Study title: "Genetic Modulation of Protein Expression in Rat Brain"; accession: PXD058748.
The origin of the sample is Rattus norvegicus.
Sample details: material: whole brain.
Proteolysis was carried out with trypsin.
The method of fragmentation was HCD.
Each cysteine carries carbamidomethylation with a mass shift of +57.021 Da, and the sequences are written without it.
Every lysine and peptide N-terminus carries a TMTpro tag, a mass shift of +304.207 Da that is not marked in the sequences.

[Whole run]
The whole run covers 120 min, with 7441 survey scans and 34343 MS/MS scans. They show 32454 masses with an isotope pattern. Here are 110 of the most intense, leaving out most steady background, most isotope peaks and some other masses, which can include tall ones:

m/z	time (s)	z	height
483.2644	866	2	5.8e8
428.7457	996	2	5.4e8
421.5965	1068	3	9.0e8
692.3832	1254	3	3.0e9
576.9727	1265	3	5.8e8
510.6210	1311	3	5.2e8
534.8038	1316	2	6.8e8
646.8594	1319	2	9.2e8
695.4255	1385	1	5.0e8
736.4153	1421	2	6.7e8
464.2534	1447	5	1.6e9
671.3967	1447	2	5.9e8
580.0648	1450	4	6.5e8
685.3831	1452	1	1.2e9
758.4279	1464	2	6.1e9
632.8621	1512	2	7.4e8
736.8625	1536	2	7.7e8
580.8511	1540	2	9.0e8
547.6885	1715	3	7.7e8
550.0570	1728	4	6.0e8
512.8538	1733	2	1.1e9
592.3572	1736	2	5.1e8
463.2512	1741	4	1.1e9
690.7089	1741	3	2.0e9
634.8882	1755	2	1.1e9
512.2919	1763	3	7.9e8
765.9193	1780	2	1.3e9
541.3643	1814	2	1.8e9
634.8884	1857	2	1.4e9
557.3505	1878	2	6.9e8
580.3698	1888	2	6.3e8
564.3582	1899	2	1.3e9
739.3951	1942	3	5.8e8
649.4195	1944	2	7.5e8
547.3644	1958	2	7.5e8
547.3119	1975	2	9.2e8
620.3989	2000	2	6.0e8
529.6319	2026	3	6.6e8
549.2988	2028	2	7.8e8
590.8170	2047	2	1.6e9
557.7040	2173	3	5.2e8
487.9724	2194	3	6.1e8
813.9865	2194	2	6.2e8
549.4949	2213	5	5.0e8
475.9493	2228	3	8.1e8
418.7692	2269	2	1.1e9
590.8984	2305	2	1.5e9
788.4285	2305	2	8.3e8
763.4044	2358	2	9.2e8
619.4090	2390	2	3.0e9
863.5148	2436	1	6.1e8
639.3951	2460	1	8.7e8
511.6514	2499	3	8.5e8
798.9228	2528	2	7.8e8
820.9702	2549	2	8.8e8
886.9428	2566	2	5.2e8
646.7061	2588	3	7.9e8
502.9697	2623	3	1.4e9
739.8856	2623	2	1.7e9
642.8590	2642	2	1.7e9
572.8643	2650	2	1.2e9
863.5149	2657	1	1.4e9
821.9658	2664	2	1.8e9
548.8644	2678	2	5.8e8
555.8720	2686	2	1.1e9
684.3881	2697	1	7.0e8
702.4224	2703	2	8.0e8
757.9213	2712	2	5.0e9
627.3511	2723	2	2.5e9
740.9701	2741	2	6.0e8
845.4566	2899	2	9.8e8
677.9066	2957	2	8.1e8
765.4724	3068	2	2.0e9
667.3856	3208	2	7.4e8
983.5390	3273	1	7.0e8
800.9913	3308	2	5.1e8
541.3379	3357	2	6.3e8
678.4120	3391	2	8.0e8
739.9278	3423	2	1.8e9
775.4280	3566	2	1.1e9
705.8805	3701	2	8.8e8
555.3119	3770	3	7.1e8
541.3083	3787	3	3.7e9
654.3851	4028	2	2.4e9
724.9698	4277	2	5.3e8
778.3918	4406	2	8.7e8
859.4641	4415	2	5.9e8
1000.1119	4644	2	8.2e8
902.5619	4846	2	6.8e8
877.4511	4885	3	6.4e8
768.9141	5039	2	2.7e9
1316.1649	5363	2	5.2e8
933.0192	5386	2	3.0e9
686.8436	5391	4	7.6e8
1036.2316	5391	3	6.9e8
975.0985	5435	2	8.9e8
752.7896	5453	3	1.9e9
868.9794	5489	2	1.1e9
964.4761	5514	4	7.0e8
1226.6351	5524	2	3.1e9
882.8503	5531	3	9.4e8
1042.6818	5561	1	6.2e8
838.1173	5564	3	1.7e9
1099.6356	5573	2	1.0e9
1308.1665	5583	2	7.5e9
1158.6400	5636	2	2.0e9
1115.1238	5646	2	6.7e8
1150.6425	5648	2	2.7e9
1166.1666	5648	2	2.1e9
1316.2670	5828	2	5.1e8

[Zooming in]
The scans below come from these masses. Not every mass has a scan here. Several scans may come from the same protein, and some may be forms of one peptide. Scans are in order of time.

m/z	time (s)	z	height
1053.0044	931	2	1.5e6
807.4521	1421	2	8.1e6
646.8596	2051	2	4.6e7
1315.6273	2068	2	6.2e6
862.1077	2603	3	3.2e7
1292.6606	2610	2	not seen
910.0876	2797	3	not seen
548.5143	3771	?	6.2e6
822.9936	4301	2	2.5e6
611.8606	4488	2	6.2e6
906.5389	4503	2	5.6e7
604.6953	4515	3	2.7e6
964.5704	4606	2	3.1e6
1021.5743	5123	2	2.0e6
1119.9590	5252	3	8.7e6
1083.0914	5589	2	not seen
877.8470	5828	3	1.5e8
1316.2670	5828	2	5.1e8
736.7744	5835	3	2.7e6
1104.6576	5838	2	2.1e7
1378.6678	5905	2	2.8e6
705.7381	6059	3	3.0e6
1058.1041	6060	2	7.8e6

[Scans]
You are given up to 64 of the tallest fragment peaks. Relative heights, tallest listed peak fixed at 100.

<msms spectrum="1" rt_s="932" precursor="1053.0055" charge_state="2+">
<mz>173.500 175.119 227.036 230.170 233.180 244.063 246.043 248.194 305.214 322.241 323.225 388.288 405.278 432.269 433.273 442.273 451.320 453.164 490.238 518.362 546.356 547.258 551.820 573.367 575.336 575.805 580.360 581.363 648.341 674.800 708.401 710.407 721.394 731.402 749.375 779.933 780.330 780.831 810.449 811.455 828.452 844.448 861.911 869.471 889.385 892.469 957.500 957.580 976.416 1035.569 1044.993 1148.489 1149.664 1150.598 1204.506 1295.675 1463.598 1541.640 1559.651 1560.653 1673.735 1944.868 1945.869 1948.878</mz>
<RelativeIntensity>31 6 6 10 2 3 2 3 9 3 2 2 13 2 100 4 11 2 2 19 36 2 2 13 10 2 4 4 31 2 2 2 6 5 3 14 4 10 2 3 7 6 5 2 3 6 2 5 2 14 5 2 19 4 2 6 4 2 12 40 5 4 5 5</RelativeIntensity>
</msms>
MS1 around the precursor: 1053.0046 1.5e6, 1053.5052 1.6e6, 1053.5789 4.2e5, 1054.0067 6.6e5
Peak assignments: 175.119 y1, 490.238 y6, 547.258 y7, 889.385 y13, 976.416 y14, 1204.506 y18, 1559.651 y23, 780.330 y23^2, 433.273 b1, 546.356 b2, 1541.640 y23-18, 405.278 a1, 518.362 a2, 305.214 whole tag
First choice: QIPGGGSGGGGSGGGGGGGGSGGGR (high, 90%)
From: Signal recognition particle subunit SRP68 (Srp68, A0A8I6G2B2)

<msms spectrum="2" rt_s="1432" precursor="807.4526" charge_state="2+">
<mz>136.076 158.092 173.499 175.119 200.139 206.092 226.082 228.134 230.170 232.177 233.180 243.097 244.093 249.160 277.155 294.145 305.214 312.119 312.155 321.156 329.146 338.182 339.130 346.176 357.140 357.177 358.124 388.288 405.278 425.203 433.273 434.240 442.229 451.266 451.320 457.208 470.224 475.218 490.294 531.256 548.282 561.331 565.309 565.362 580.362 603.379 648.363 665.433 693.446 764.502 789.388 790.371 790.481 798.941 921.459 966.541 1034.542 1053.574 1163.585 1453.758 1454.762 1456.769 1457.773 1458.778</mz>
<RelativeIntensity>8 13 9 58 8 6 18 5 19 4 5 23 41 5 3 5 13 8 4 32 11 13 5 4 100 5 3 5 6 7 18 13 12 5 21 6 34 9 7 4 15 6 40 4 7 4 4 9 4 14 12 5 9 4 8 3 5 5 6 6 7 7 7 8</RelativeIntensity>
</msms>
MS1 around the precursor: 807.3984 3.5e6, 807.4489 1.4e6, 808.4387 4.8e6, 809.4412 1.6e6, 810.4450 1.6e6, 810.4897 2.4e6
Peak assignments: 451.320 y1, 580.362 y2, 693.446 y3, 966.541 y6, 1053.574 y7, 433.273 b1, 561.331 b2, 648.363 b3, 921.459 b6, 1034.542 b7, 1163.585 b8, 405.278 a1, 798.941 p-17^2, 305.214 whole tag
First choice: QQSGSELEK (high, 90%)
From: Epidermal growth factor receptor kinase substrate 8-like protein 2 (Eps8l2_predicted, A6HXU8)

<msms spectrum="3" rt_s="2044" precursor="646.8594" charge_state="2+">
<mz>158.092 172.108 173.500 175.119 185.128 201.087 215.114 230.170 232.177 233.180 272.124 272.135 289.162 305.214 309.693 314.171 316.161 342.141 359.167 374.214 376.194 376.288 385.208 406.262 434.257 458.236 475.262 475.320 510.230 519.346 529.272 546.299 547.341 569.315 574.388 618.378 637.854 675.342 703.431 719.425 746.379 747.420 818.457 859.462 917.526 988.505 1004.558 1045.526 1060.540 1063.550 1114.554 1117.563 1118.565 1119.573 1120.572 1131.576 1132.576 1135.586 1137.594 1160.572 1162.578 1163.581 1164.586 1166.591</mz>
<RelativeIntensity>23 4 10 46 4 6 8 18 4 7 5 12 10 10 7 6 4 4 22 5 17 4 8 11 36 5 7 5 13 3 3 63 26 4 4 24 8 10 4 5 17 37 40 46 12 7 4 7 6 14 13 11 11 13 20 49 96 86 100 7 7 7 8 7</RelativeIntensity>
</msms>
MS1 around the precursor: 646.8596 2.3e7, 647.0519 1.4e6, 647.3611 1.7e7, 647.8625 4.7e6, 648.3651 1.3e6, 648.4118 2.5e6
Peak assignments: 175.119 y1, 289.162 y3, 376.194 y4, 475.262 y5, 546.299 y6, 675.342 y7, 746.379 y8, 859.462 y9, 434.257 b1, 547.341 b2, 618.378 b3, 747.420 b4, 818.457 b5, 917.526 b6, 1004.558 b7, 158.092 y1-17, 215.114 y2-17, 272.135 y3-17, 359.167 y4-17, 458.236 y5-17, 529.272 y6-17, 406.262 a1, 519.346 a2, 719.425 a4, 637.854 p-18^2, 185.128 int. LA, 201.087 int. AE, 272.124 int. AEA, 314.171 int. LAE, 385.208 int. LAEA, 305.214 whole tag
First choice: ELAEAVSGGR (very high, 99%)
From: SUMO-activating enzyme subunit 2 (Uba2, B1WC32)

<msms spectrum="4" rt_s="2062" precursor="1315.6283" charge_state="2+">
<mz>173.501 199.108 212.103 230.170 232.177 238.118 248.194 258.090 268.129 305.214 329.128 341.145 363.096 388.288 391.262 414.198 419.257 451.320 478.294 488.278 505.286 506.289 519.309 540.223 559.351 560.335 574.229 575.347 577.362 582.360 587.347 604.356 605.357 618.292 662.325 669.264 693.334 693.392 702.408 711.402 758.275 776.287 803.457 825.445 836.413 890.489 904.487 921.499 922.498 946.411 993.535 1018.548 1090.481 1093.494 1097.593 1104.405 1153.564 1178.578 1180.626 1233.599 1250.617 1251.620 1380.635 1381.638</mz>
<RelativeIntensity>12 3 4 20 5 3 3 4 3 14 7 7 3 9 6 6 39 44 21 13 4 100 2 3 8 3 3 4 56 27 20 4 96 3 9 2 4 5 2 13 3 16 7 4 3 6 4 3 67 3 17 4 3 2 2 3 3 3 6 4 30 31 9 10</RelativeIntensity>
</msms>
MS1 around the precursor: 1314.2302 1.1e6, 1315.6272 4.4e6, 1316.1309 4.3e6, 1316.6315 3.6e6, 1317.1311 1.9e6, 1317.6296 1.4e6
Peak assignments: 451.320 y1, 582.360 y2, 711.402 y3, 825.445 y4, 922.498 y5, 993.535 y6, 1153.564 y7, 1250.617 y8, 419.257 b1, 506.289 b2, 605.357 b3, 702.408 b4, 803.457 b5, 890.489 b6, 1018.548 b7, 1178.578 b8, 1380.635 b10, 693.392 y3-18, 904.487 y5-18, 1233.599 y8-17, 488.278 b2-18, 587.347 b3-18, 391.262 a1, 478.294 a2, 577.362 a3, 199.108 int. PT, 212.103 int. PN, 258.090 int. PC, 329.128 int. PCA, 341.145 int. PNE, 363.096 int. CSD, 414.198 int. PTSQ, 540.223 int. PCAPN, 574.229 int. PTSQC, 669.264 int. PCAPNE, 305.214 whole tag, 1251.620 y8+i, 1381.638 b10+i
First choice: NSVPTSQCSDPCAPNEMK (very high, 99%)
From: Metabotropic glutamate receptor 3 (Grm3, P31422)

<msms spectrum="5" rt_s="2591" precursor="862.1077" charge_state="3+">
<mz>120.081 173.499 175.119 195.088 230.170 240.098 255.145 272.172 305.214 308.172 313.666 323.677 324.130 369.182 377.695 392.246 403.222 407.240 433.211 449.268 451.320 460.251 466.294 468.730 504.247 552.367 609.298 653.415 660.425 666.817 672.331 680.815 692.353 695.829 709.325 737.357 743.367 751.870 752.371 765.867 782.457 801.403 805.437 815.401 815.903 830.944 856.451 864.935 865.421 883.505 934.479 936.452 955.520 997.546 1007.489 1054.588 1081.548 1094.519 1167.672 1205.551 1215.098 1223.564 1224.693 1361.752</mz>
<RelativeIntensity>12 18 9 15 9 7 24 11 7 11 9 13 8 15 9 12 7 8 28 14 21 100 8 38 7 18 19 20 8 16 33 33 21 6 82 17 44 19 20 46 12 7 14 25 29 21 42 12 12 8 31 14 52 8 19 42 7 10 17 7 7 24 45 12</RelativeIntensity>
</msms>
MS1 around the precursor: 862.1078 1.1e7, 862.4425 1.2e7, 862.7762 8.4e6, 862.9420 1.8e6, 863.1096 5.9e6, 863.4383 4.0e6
Peak assignments: 175.119 y1, 272.172 y2, 460.251 y4, 672.331 y6, 743.367 y7, 856.451 y8, 955.520 y9, 1054.588 y10, 1167.672 y11, 1224.693 y12, 1361.752 y13, 392.246 b1, 449.268 b2, 609.298 b3, 737.357 b4, 865.421 b5, 936.452 b6, 1007.489 b7, 1094.519 b8, 1223.564 b9, 680.815 b10^2, 709.325 b11^2, 765.867 b12^2, 815.401 b13^2, 864.935 b14^2, 255.145 y2-17, 1205.551 b9-18, 195.088 int. HG, 308.172 int. HGL, 324.130 int. EHG, 407.240 int. HGLV, 305.214 whole tag, 815.903 b13^2+i
First choice: SGCQQAASEHGLVVIAPDTSPR (very high, 99%)
From: S-formylglutathione hydrolase (Esd, B0BNE5)

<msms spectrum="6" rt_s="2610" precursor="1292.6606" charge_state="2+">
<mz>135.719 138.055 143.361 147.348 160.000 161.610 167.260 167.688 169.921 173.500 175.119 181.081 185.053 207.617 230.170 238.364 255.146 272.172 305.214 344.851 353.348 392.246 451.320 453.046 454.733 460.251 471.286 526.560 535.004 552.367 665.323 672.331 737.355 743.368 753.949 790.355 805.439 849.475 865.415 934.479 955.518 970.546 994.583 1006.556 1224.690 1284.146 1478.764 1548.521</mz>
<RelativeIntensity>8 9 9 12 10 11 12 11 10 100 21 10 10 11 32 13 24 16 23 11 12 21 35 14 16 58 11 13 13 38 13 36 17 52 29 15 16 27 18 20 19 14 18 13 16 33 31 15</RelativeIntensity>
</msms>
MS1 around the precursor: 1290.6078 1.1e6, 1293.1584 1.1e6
The same neutral mass as scan 5, at another charge and at about the same time. Shared peaks include that scan's b5, y1, y2, y4, y6, y7, y9 and y12.
Peak assignments: 175.119 y1, 272.172 y2, 460.251 y4, 672.331 y6, 743.368 y7, 955.518 y9, 1224.690 y12, 392.246 b1, 737.355 b4, 865.415 b5, 255.146 y2-17, 1284.146 p-17^2, 305.214 whole tag
First choice: SGCQQAASEHGLVVIAPDTSPR (high, 90%)
From: S-formylglutathione hydrolase (Esd, B0BNE5)

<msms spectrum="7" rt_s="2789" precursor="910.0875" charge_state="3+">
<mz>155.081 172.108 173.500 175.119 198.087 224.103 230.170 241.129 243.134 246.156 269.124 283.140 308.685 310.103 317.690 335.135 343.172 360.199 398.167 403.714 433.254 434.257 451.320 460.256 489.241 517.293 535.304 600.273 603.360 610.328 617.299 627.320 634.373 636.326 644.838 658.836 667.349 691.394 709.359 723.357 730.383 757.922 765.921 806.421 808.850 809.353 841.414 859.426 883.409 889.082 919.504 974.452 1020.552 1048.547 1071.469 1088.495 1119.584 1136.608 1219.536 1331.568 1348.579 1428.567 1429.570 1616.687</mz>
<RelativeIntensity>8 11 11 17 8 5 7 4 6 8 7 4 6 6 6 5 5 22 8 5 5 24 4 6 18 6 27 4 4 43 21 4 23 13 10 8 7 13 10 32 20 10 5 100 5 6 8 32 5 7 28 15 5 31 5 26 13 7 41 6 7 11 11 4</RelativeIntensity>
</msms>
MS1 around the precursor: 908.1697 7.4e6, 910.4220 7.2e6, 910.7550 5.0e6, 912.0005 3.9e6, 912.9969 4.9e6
Peak assignments: 175.119 y1, 246.156 y2, 360.199 y3, 489.241 y4, 617.299 y5, 730.383 y6, 859.426 y7, 974.452 y8, 1088.495 y9, 1219.536 y10, 1348.579 y11, 434.257 b1, 535.304 b2, 634.373 b3, 691.394 b4, 806.421 b5, 919.504 b6, 1048.547 b7, 1119.584 b8, 343.172 y3-17, 600.273 y5-17, 841.414 y7-18, 1071.469 y9-17, 1616.687 y14-64, 517.293 b2-18, 1020.552 a7, 243.134 int. LE
First choice: ETVGDLEAM(+15.99)NEMNDELQENAR (high, 90%)
From: Dynactin subunit 1 (Dctn1, P28023)

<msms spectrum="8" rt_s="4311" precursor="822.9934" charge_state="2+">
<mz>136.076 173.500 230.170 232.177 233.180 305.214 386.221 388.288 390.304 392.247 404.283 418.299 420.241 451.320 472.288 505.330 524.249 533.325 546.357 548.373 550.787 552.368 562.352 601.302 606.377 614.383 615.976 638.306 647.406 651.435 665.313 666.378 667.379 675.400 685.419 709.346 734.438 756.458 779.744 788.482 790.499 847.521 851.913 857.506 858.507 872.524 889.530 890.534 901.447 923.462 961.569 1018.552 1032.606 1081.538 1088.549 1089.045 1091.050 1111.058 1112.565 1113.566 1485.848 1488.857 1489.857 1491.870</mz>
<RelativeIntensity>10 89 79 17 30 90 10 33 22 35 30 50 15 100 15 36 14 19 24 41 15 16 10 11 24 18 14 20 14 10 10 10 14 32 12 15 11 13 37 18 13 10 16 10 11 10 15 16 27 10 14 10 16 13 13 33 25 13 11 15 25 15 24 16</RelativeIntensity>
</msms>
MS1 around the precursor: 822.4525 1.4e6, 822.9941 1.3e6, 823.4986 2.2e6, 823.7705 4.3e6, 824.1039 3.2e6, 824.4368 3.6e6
Peak assignments: 451.320 y1, 614.383 y2, 685.419 y3, 756.458 y4, 857.506 y5, 418.299 b1, 546.357 b2, 675.400 b3, 788.482 b4, 889.530 b5, 390.304 a1, 647.406 a3, 136.076 immonium Y, 305.214 whole tag, 858.507 y5+i, 890.534 b5+i
First choice: LQELTAAYK (very high, 99%)
From: mRNA (2'-O-methyladenosine-N(6)-)-methyltransferase (Pcif1, A6JXC6)

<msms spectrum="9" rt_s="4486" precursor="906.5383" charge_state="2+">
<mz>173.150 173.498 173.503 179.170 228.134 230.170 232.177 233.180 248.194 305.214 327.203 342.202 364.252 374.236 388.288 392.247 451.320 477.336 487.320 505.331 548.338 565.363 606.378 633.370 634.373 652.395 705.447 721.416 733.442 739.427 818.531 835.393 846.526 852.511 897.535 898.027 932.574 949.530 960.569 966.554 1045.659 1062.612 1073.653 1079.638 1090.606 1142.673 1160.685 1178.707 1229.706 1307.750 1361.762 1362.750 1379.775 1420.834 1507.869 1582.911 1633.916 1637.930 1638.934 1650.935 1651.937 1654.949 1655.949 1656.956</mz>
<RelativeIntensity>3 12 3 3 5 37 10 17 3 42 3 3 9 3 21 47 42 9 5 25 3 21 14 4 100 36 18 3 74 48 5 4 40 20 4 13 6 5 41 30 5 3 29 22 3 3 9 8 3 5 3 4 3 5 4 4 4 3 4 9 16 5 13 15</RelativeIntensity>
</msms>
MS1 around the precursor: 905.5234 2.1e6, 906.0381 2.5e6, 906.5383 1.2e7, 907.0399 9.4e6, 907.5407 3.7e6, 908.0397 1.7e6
Peak assignments: 451.320 y1, 565.363 y2, 652.395 y3, 739.427 y4, 852.511 y5, 966.554 y6, 1079.638 y7, 1178.707 y8, 1307.750 y9, 1420.834 y10, 392.247 b1, 505.331 b2, 634.373 b3, 733.442 b4, 846.526 b5, 960.569 b6, 1073.653 b7, 1160.685 b8, 1361.762 b10, 548.338 y2-17, 721.416 y4-18, 949.530 y6-17, 1062.612 y7-17, 487.320 b2-18, 1142.673 b8-18, 1229.706 b9-18, 364.252 a1, 477.336 a2, 606.378 a3, 705.447 a4, 818.531 a5, 932.574 a6, 1045.659 a7, 897.535 p-18^2, 898.027 p-17^2, 228.134 int. LN, 327.203 int. VLN, 342.202 int. LEV, 305.214 whole tag
First choice: SLEVLNLSSNK (very high, 99%)
From: Oligodendrocyte-myelin glycoprotein (Omg, F7EYB9)

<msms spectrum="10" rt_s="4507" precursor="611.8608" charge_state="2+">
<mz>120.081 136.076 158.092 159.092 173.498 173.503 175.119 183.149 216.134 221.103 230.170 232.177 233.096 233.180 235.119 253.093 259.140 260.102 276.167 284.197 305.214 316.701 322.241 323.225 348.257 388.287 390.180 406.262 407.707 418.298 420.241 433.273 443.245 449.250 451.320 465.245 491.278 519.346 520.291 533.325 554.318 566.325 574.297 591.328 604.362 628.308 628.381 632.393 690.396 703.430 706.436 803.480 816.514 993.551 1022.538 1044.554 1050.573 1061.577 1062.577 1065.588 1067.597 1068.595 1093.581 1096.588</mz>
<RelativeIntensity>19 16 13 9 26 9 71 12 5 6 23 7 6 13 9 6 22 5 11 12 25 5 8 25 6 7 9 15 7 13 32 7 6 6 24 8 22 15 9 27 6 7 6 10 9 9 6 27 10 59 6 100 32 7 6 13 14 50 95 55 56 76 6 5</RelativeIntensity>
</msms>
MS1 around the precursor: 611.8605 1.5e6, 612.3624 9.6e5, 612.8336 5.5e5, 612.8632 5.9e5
Peak assignments: 175.119 y1, 276.167 y2, 520.291 y4, 591.328 y5, 690.396 y6, 803.480 y7, 420.241 b1, 533.325 b2, 632.393 b3, 703.430 b4, 816.514 b5, 158.092 y1-17, 259.140 y2-17, 390.180 y3-17, 574.297 y5-17, 284.197 int. IVA, 305.214 whole tag
First choice: DIVALMTR (very high, 99%)
From: DNA topoisomerase 2 (Top2b, A0A8I5Y7L4)

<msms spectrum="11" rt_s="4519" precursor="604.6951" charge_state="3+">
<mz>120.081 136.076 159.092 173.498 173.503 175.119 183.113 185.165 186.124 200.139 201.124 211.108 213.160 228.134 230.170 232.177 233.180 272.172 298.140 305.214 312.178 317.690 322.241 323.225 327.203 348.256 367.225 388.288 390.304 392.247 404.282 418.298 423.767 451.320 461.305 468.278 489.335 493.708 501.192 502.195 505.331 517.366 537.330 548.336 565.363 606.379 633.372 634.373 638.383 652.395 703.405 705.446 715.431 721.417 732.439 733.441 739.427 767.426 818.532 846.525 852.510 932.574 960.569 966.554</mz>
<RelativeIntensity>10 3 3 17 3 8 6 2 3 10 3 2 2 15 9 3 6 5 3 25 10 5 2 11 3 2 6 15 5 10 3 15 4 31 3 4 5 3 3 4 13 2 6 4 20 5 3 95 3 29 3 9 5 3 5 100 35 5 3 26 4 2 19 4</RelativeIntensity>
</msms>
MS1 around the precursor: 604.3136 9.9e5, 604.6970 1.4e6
The same neutral mass as scan 9, at another charge. The peaks in common include scan 9's b5, b6, y1, y2, y3, y4, y5 and y6.
Peak assignments: 451.320 y1, 565.363 y2, 652.395 y3, 739.427 y4, 852.510 y5, 966.554 y6, 392.247 b1, 505.331 b2, 634.373 b3, 733.441 b4, 846.525 b5, 960.569 b6, 548.336 y2-17, 721.417 y4-18, 715.431 b4-18, 606.379 a3, 705.446 a4, 818.532 a5, 932.574 a6, 183.113 int. LS-18, 185.165 int. VL-28, 200.139 int. LN-28, 201.124 int. LS, 213.160 int. VL, 228.134 int. LN, 327.203 int. VLN, 305.214 whole tag
First choice: SLEVLNLSSNK (very high, 99%)
From: Oligodendrocyte-myelin glycoprotein (Omg, F7EYB9)

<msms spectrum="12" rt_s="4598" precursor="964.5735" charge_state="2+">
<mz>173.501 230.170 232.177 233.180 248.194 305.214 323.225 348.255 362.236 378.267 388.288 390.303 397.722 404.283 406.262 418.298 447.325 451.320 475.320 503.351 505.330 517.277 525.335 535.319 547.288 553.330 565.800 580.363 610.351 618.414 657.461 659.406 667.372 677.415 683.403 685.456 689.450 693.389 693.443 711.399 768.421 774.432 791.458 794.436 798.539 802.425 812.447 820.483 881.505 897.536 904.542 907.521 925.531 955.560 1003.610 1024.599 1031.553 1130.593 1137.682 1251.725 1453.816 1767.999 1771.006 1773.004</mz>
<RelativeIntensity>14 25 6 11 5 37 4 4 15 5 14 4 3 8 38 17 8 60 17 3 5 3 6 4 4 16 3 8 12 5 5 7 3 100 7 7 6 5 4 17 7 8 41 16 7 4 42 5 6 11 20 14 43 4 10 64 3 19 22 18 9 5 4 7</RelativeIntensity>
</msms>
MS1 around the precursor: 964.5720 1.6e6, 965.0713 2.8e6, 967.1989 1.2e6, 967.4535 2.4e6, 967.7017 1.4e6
Peak assignments: 451.320 y1, 580.363 y2, 677.415 y3, 791.458 y4, 904.542 y5, 1003.610 y6, 406.262 b1, 553.330 b2, 610.351 b3, 711.399 b4, 812.447 b5, 925.531 b6, 1024.599 b7, 1137.682 b8, 1251.725 b9, 659.406 y3-18, 774.432 y4-17, 535.319 b2-18, 693.389 b4-18, 794.436 b5-18, 907.521 b6-18, 378.267 a1, 525.335 a2, 683.403 a4, 897.536 a6, 955.560 p-18^2, 305.214 whole tag
First choice: TFGTTIVINPEK (very high, 99%)
From: Cullin-4A (Cul4a, B2RYJ3)

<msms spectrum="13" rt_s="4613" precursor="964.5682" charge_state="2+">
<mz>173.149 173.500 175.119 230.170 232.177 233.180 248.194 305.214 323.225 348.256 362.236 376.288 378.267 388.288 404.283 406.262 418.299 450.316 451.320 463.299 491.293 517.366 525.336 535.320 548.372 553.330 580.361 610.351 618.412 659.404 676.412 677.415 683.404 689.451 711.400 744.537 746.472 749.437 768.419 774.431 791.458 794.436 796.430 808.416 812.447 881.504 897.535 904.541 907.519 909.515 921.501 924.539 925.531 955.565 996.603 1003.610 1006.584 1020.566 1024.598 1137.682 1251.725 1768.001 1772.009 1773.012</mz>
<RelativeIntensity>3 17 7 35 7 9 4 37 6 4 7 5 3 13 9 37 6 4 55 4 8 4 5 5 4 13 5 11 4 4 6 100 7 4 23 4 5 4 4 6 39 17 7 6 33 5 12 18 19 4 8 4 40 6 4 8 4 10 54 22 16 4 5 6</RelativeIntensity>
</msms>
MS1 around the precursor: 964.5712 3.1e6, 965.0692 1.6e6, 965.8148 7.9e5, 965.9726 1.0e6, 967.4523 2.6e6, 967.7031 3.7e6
Same precursor as scan 12 and at about the same time. Shared peaks include scan 12's b8, b9, y1, y2, y3, y4, y5 and y6.
Peak assignments: 451.320 y1, 580.361 y2, 677.415 y3, 791.458 y4, 904.541 y5, 1003.610 y6, 406.262 b1, 553.330 b2, 610.351 b3, 711.400 b4, 812.447 b5, 925.531 b6, 1024.598 b7, 1137.682 b8, 1251.725 b9, 659.404 y3-18, 774.431 y4-17, 535.320 b2-18, 794.436 b5-18, 907.519 b6-18, 1006.584 b7-18, 378.267 a1, 525.336 a2, 683.404 a4, 897.535 a6, 996.603 a7, 955.565 p-18^2, 305.214 whole tag
First choice: TFGTTIVINPEK (very high, 99%)
From: Cullin-4A (Cul4a, B2RYJ3)
Probably co-isolated: WTSEIVIGQCK [z=2] - 796.430 y4, 808.416 b4, 909.515 y5, 921.501 b5, 1020.566 b6

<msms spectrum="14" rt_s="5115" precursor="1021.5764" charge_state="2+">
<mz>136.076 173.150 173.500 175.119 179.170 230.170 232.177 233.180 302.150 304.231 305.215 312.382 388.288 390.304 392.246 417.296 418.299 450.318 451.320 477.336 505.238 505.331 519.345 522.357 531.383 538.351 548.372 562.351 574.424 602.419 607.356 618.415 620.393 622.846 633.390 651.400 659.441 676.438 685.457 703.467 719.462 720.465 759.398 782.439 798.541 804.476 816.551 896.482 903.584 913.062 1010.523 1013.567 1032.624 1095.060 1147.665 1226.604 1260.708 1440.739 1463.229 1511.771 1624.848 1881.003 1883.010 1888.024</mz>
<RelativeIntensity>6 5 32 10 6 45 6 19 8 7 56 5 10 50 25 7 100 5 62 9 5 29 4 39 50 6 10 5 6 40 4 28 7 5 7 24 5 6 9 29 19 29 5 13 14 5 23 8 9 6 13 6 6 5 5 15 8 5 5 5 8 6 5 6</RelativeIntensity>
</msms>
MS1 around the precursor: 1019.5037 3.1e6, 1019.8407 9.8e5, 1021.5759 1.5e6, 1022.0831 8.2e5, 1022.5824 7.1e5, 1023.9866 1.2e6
Peak assignments: 451.320 y1, 522.357 y2, 651.400 y3, 782.439 y4, 896.482 y5, 1010.523 y6, 1226.604 y8, 1440.739 y10, 1511.771 y11, 1624.848 y12, 418.299 b1, 531.383 b2, 602.419 b3, 703.467 b4, 816.551 b5, 903.584 b6, 1032.624 b7, 1260.708 b9, 505.331 y2-17, 633.390 y3-18, 685.457 b4-18, 798.541 b5-18, 390.304 a1, 574.424 a3, 305.215 whole tag
First choice: ILATLSENNMEAK (very high, 99%)
From: Large ribosomal subunit protein mL46 (Mrpl46, Q5RK00)

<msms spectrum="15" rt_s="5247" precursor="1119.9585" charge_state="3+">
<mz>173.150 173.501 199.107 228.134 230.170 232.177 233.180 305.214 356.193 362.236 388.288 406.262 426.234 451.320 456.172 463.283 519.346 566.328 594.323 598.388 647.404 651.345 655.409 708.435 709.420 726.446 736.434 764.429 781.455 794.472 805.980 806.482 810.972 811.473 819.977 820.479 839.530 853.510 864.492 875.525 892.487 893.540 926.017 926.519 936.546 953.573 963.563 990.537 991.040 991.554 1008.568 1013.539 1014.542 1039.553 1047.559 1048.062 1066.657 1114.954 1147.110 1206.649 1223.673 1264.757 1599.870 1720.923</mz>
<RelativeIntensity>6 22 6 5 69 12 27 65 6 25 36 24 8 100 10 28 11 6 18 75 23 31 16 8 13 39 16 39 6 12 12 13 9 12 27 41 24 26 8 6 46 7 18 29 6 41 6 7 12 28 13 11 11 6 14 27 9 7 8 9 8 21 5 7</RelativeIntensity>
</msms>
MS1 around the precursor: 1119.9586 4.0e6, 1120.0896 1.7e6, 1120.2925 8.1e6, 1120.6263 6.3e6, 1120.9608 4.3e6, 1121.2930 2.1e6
Peak assignments: 451.320 y1, 598.388 y2, 726.446 y3, 839.530 y4, 953.573 y5, 1066.657 y6, 1264.757 y8, 362.236 b1, 463.283 b2, 594.323 b3, 651.345 b4, 764.429 b5, 892.487 b6, 991.554 b7, 1206.649 b10, 819.977 b11^2, 926.017 b13^2, 990.537 b14^2, 1047.559 b15^2, 708.435 y3-18, 709.420 y3-17, 936.546 y5-17, 810.972 b11-18^2, 566.328 a3, 736.434 a5, 864.492 a6, 963.563 a7, 199.107 int. PT, 228.134 int. QV, 356.193 int. NLQ, 426.234 int. NPTI, 456.172 int. PDEN, 305.214 whole tag, 811.473 b11-18^2+i, 820.479 b11^2+i, 926.519 b13^2+i, 991.040 b14^2+i, 1048.062 b15^2+i
First choice: GTMGLQVGASKPDENPTINLQFK (very high, 99%)
From: AP-3 complex subunit mu-2 (Ap3m2, P53678)

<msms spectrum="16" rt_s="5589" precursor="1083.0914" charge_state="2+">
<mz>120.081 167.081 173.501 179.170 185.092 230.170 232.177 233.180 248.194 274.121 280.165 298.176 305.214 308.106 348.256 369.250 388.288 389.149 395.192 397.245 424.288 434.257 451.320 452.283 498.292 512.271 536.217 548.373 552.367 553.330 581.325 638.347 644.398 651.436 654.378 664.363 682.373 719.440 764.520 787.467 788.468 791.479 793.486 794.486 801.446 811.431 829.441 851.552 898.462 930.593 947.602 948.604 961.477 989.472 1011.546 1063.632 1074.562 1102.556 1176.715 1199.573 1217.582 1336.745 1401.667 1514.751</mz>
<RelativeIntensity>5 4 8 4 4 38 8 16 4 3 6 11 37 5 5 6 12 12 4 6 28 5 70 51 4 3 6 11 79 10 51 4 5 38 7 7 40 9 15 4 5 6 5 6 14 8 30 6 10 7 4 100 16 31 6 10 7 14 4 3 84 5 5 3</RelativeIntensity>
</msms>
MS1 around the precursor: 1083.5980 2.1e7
Peak assignments: 451.320 y1, 552.367 y2, 651.436 y3, 764.520 y4, 851.552 y5, 948.604 y6, 1063.632 y7, 1176.715 y8, 1336.745 y9, 452.283 b1, 581.325 b2, 682.373 b3, 829.441 b4, 989.472 b5, 1102.556 b6, 1217.582 b7, 1401.667 b9, 1514.751 b10, 930.593 y6-18, 664.363 b3-18, 811.431 b4-18, 1199.573 b7-18, 424.288 a1, 553.330 a2, 654.378 a3, 801.446 a4, 961.477 a5, 1074.562 a6, 167.081 int. PS-18, 185.092 int. PS, 274.121 int. CL, 280.165 int. PSL-18, 298.176 int. PSL, 308.106 int. FC, 389.149 int. CLD, 397.245 int. PSLV, 498.292 int. PSLVT, 536.217 int. FCLD, 120.081 immonium F, 305.214 whole tag
First choice: FETFCLDPSLVTK (very high, 99%)
From: Signal recognition particle subunit SRP68 (Srp68, A0A8I6G2B2)

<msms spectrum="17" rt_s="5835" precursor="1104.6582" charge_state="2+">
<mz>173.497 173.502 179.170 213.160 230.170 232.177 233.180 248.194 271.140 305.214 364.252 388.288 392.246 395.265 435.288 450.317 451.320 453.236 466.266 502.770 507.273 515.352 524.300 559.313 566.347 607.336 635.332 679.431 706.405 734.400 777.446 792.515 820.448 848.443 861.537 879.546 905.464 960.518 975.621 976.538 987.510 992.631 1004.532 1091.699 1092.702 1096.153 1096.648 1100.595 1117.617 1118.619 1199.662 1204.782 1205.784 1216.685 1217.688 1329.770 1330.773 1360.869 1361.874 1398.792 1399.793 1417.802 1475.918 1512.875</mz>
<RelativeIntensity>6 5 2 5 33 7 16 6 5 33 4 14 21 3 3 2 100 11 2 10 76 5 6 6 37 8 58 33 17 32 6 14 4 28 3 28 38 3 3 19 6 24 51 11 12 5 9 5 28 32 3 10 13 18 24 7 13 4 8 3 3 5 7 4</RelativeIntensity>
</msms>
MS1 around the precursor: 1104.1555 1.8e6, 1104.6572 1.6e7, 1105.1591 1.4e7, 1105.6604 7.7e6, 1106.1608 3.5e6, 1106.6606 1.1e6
Peak assignments: 451.320 y1, 566.347 y2, 679.431 y3, 792.515 y4, 879.546 y5, 992.631 y6, 1091.699 y7, 1204.782 y8, 1360.869 y10, 392.246 b1, 507.273 b2, 635.332 b3, 734.400 b4, 848.443 b5, 905.464 b6, 1004.532 b7, 1117.617 b8, 1216.685 b9, 1329.770 b10, 861.537 y5-18, 987.510 b7-17, 1100.595 b8-17, 1199.662 b9-17, 1398.792 b11-18, 364.252 a1, 607.336 a3, 706.405 a4, 820.448 a5, 976.538 a7, 1096.153 p-17^2, 213.160 int. VL, 271.140 int. VNG, 305.214 whole tag, 1092.702 y7+i, 1096.648 p-17^2+i, 1118.619 b8+i, 1205.784 y8+i, 1217.688 b9+i, 1399.793 b11-18+i
First choice: SDQVNGVLVLSLLDK (very high, 99%)
From: Caveolae-associated protein 1 (Cavin1, P85125)

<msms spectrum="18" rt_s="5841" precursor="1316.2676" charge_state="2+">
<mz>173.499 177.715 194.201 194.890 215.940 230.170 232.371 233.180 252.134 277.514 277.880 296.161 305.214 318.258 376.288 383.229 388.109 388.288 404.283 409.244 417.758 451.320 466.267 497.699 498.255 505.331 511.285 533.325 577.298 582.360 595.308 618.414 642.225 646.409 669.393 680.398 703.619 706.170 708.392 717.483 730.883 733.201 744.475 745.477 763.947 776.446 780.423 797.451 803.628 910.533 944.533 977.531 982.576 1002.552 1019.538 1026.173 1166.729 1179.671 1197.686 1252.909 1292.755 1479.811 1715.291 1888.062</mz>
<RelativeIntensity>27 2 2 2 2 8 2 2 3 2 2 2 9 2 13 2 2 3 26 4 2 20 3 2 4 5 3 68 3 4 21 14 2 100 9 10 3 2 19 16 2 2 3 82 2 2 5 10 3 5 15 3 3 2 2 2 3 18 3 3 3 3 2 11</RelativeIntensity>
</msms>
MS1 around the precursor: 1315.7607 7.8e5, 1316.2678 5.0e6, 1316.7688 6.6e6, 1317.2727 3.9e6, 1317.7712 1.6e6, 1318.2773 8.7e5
Peak assignments: 451.320 y1, 582.360 y2, 669.393 y3, 797.451 y4, 910.533 y5, 1179.671 y8, 1292.755 y9, 404.283 b1, 533.325 b2, 646.409 b3, 745.477 b4, 780.423 y4-17, 376.288 a1, 505.331 a2, 618.414 a3, 717.483 a4, 296.161 int. PPT, 383.229 int. IPTA, 409.244 int. PPTL, 466.267 int. PPTLG, 498.255 int. PTLGE, 511.285 int. PTAIQ, 595.308 int. PPTLGE, 305.214 whole tag
First choice: VELVPPTLGEIPTAIQSMK (very high, 99%)
From: ATP synthase F(0) complex subunit g, mitochondrial (Atp5mg, Q6PDU7)

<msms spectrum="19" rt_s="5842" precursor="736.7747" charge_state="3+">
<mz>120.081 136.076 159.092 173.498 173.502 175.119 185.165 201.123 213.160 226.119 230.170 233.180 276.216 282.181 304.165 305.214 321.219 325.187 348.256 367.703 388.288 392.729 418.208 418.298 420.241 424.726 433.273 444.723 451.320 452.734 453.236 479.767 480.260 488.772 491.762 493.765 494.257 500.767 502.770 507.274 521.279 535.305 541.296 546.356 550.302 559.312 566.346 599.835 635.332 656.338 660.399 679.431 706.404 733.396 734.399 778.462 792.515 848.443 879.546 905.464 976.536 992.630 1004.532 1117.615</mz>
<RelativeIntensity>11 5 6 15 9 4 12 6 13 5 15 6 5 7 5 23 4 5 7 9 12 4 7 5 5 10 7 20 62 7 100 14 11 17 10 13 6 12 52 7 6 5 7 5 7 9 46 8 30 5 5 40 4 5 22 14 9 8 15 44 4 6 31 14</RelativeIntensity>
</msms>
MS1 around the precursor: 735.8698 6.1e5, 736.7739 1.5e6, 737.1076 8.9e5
Same neutral mass as scan 17, in a different charge state and at about the same time. Recurring here: scan 17's b7, b8, y1, y2, y3, y4, y5 and y6.
Peak assignments: 451.320 y1, 566.346 y2, 679.431 y3, 792.515 y4, 879.546 y5, 992.630 y6, 546.356 y7^2, 507.274 b2, 635.332 b3, 734.399 b4, 848.443 b5, 905.464 b6, 1004.532 b7, 1117.615 b8, 706.404 a4, 976.536 a7, 305.214 whole tag
First choice: SDQVNGVLVLSLLDK (very high, 99%)
From: Caveolae-associated protein 1 (Cavin1, P85125)

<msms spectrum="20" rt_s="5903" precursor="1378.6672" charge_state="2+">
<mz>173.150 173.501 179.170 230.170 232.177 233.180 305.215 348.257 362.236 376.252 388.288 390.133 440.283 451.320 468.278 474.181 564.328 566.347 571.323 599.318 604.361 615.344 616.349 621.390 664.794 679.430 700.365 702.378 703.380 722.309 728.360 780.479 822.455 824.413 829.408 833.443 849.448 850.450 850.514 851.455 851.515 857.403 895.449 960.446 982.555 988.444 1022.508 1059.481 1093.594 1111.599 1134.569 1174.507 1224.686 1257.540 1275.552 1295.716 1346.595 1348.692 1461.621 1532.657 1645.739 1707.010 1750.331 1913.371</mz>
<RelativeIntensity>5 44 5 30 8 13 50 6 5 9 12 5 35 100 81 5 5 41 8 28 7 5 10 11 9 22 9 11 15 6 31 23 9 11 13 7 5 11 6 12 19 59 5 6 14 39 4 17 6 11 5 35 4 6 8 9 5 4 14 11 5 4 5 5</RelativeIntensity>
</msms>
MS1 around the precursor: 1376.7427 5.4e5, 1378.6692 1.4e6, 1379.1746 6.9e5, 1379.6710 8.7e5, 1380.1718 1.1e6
Peak assignments: 451.320 y1, 566.347 y2, 679.430 y3, 780.479 y4, 851.515 y5, 982.555 y6, 1111.599 y7, 1224.686 y8, 1295.716 y9, 468.278 b1, 599.318 b2, 728.360 b3, 857.403 b4, 988.444 b5, 1059.481 b6, 1174.507 b7, 1275.552 b8, 1346.595 b9, 1461.621 b10, 1532.657 b11, 1645.739 b12, 1093.594 y7-18, 1257.540 b8-18, 440.283 a1, 571.323 a2, 700.365 a3, 829.408 a4, 960.446 a5, 390.133 int. MEE, 305.215 whole tag
First choice: YMEEMADTADAIEMATLDK (very high, 99%)
From: Dynactin subunit 1 (Dctn1, P28023)

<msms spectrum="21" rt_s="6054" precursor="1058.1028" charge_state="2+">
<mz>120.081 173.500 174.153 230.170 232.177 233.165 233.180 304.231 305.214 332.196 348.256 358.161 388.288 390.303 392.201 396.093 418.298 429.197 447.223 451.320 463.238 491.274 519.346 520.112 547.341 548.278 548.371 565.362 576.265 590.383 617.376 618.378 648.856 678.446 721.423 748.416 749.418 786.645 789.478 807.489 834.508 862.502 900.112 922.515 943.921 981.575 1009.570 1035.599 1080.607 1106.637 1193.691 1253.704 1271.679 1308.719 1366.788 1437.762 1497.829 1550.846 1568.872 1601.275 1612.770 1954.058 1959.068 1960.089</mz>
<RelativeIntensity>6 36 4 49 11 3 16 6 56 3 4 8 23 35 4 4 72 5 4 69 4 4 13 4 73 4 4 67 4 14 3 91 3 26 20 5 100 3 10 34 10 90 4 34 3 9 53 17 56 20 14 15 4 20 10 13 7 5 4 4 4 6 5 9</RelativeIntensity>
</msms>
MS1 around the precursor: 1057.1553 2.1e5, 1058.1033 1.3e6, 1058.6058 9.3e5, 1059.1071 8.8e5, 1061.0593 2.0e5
Peak assignments: 451.320 y1, 565.362 y2, 678.446 y3, 807.489 y4, 922.515 y5, 1035.599 y6, 1106.637 y7, 1253.704 y8, 1366.788 y9, 1497.829 y10, 1568.872 y11, 418.298 b1, 547.341 b2, 618.378 b3, 749.418 b4, 862.502 b5, 1009.570 b6, 1080.607 b7, 1193.691 b8, 1308.719 b9, 1437.762 b10, 1550.846 b11, 789.478 y4-18, 390.303 a1, 519.346 a2, 590.383 a3, 721.423 a4, 834.508 a5, 981.575 a6, 332.196 int. LFA, 358.161 int. IDE, 392.201 int. MLF, 429.197 int. AIDE, 447.223 int. FAID, 463.238 int. AMLF, 120.081 immonium F, 305.214 whole tag
First choice: LEAMLFAIDEINK (very high, 99%)
From: Metabotropic glutamate receptor 3 (Grm3, P31422)

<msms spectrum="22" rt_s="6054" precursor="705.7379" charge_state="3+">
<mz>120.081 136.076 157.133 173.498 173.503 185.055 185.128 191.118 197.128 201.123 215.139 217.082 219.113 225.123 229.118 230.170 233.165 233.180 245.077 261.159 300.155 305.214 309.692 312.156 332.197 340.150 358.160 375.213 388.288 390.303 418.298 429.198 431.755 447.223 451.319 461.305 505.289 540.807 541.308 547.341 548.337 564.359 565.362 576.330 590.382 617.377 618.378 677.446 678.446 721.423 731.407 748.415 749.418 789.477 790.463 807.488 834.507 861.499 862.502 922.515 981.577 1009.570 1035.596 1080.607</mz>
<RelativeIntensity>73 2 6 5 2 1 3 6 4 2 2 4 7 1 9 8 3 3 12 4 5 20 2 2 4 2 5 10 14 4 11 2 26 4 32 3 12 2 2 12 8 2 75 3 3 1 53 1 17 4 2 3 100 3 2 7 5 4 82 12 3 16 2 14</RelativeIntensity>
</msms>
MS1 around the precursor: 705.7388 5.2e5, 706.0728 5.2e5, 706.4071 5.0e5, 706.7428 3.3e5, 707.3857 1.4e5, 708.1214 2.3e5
Same neutral mass as scan 21, at another charge and at about the same time. The peaks in common include scan 21's b6, b7, y1, y2, y3, y4, y5 and y6.
Peak assignments: 451.319 y1, 565.362 y2, 678.446 y3, 807.488 y4, 922.515 y5, 1035.596 y6, 418.298 b1, 547.341 b2, 618.378 b3, 749.418 b4, 862.502 b5, 1009.570 b6, 1080.607 b7, 548.337 y2-17, 789.477 y4-18, 790.463 y4-17, 731.407 b4-18, 390.303 a1, 590.382 a3, 721.423 a4, 834.507 a5, 981.577 a6, 157.133 int. AI-28, 185.128 int. AI, 191.118 int. FA-28, 201.123 int. ID-28, 217.082 int. DE-28, 219.113 int. FA, 229.118 int. ID, 233.165 int. LF-28, 245.077 int. DE, 261.159 int. LF, 300.155 int. AID, 332.197 int. LFA, 340.150 int. IDE-18, 358.160 int. IDE, 429.198 int. AIDE, 447.223 int. FAID, 120.081 immonium F, 305.214 whole tag
First choice: LEAMLFAIDEINK (very high, 99%)
From: Metabotropic glutamate receptor 3 (Grm3, P31422)

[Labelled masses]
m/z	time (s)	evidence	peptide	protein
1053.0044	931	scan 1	QIPGGGSGGGGSGGGGGGGGSGGGR	Srp68
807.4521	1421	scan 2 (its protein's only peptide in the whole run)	QQSGSELEK	Epidermal growth factor receptor kinase substrate 8-like protein 2 (A6HXU8) (rests on one peptide)
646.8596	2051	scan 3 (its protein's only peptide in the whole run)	ELAEAVSGGR	Uba2 (rests on one peptide)
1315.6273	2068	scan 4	NSVPTSQCSDPCAPNEMK	Grm3
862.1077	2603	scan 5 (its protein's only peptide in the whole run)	SGCQQAASEHGLVVIAPDTSPR	Esd (rests on one peptide)
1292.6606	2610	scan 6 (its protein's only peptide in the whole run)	SGCQQAASEHGLVVIAPDTSPR	Esd (rests on one peptide)
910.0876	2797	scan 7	ETVGDLEAM(+15.99)NEMNDELQENAR	Dctn1
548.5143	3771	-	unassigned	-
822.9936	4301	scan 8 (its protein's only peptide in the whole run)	LQELTAAYK	Pcif1 (rests on one peptide)
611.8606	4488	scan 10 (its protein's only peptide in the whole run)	DIVALMTR	Top2b (rests on one peptide)
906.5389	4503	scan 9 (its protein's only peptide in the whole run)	SLEVLNLSSNK	Omg (rests on one peptide)
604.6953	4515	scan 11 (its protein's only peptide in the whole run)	SLEVLNLSSNK	Omg (rests on one peptide)
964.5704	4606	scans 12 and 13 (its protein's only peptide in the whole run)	TFGTTIVINPEK	Cul4a (rests on one peptide)
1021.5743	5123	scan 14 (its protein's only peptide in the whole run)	ILATLSENNMEAK	Mrpl46 (rests on one peptide)
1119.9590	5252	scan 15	GTMGLQVGASKPDENPTINLQFK	Ap3m2
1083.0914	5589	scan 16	FETFCLDPSLVTK	Srp68
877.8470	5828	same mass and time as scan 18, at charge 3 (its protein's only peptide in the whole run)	VELVPPTLGEIPTAIQSMK	Atp5mg (rests on one peptide)
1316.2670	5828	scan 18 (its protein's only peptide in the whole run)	VELVPPTLGEIPTAIQSMK	Atp5mg (rests on one peptide)
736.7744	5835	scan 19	SDQVNGVLVLSLLDK	Cavin1
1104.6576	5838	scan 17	SDQVNGVLVLSLLDK	Cavin1
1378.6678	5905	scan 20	YMEEMADTADAIEMATLDK	Dctn1
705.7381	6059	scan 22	LEAMLFAIDEINK	Grm3
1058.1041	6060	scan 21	LEAMLFAIDEINK	Grm3

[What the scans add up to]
- Scans 1 and 16: 2 peptides of Signal recognition particle subunit SRP68 (Srp68, A0A8I6G2B2). These scans cover residues 74-98 and 624-636 of its 693 residues.
- Scans 4, 21 and 22: 2 peptides of Metabotropic glutamate receptor 3 (Grm3, P31422). These scans cover residues 69-81 and 502-519 of its 879 residues.
- Scans 7 and 20: 2 peptides of Dynactin subunit 1 (Dctn1, P28023). These scans cover residues 292-310 and 458-478 of its 1280 residues.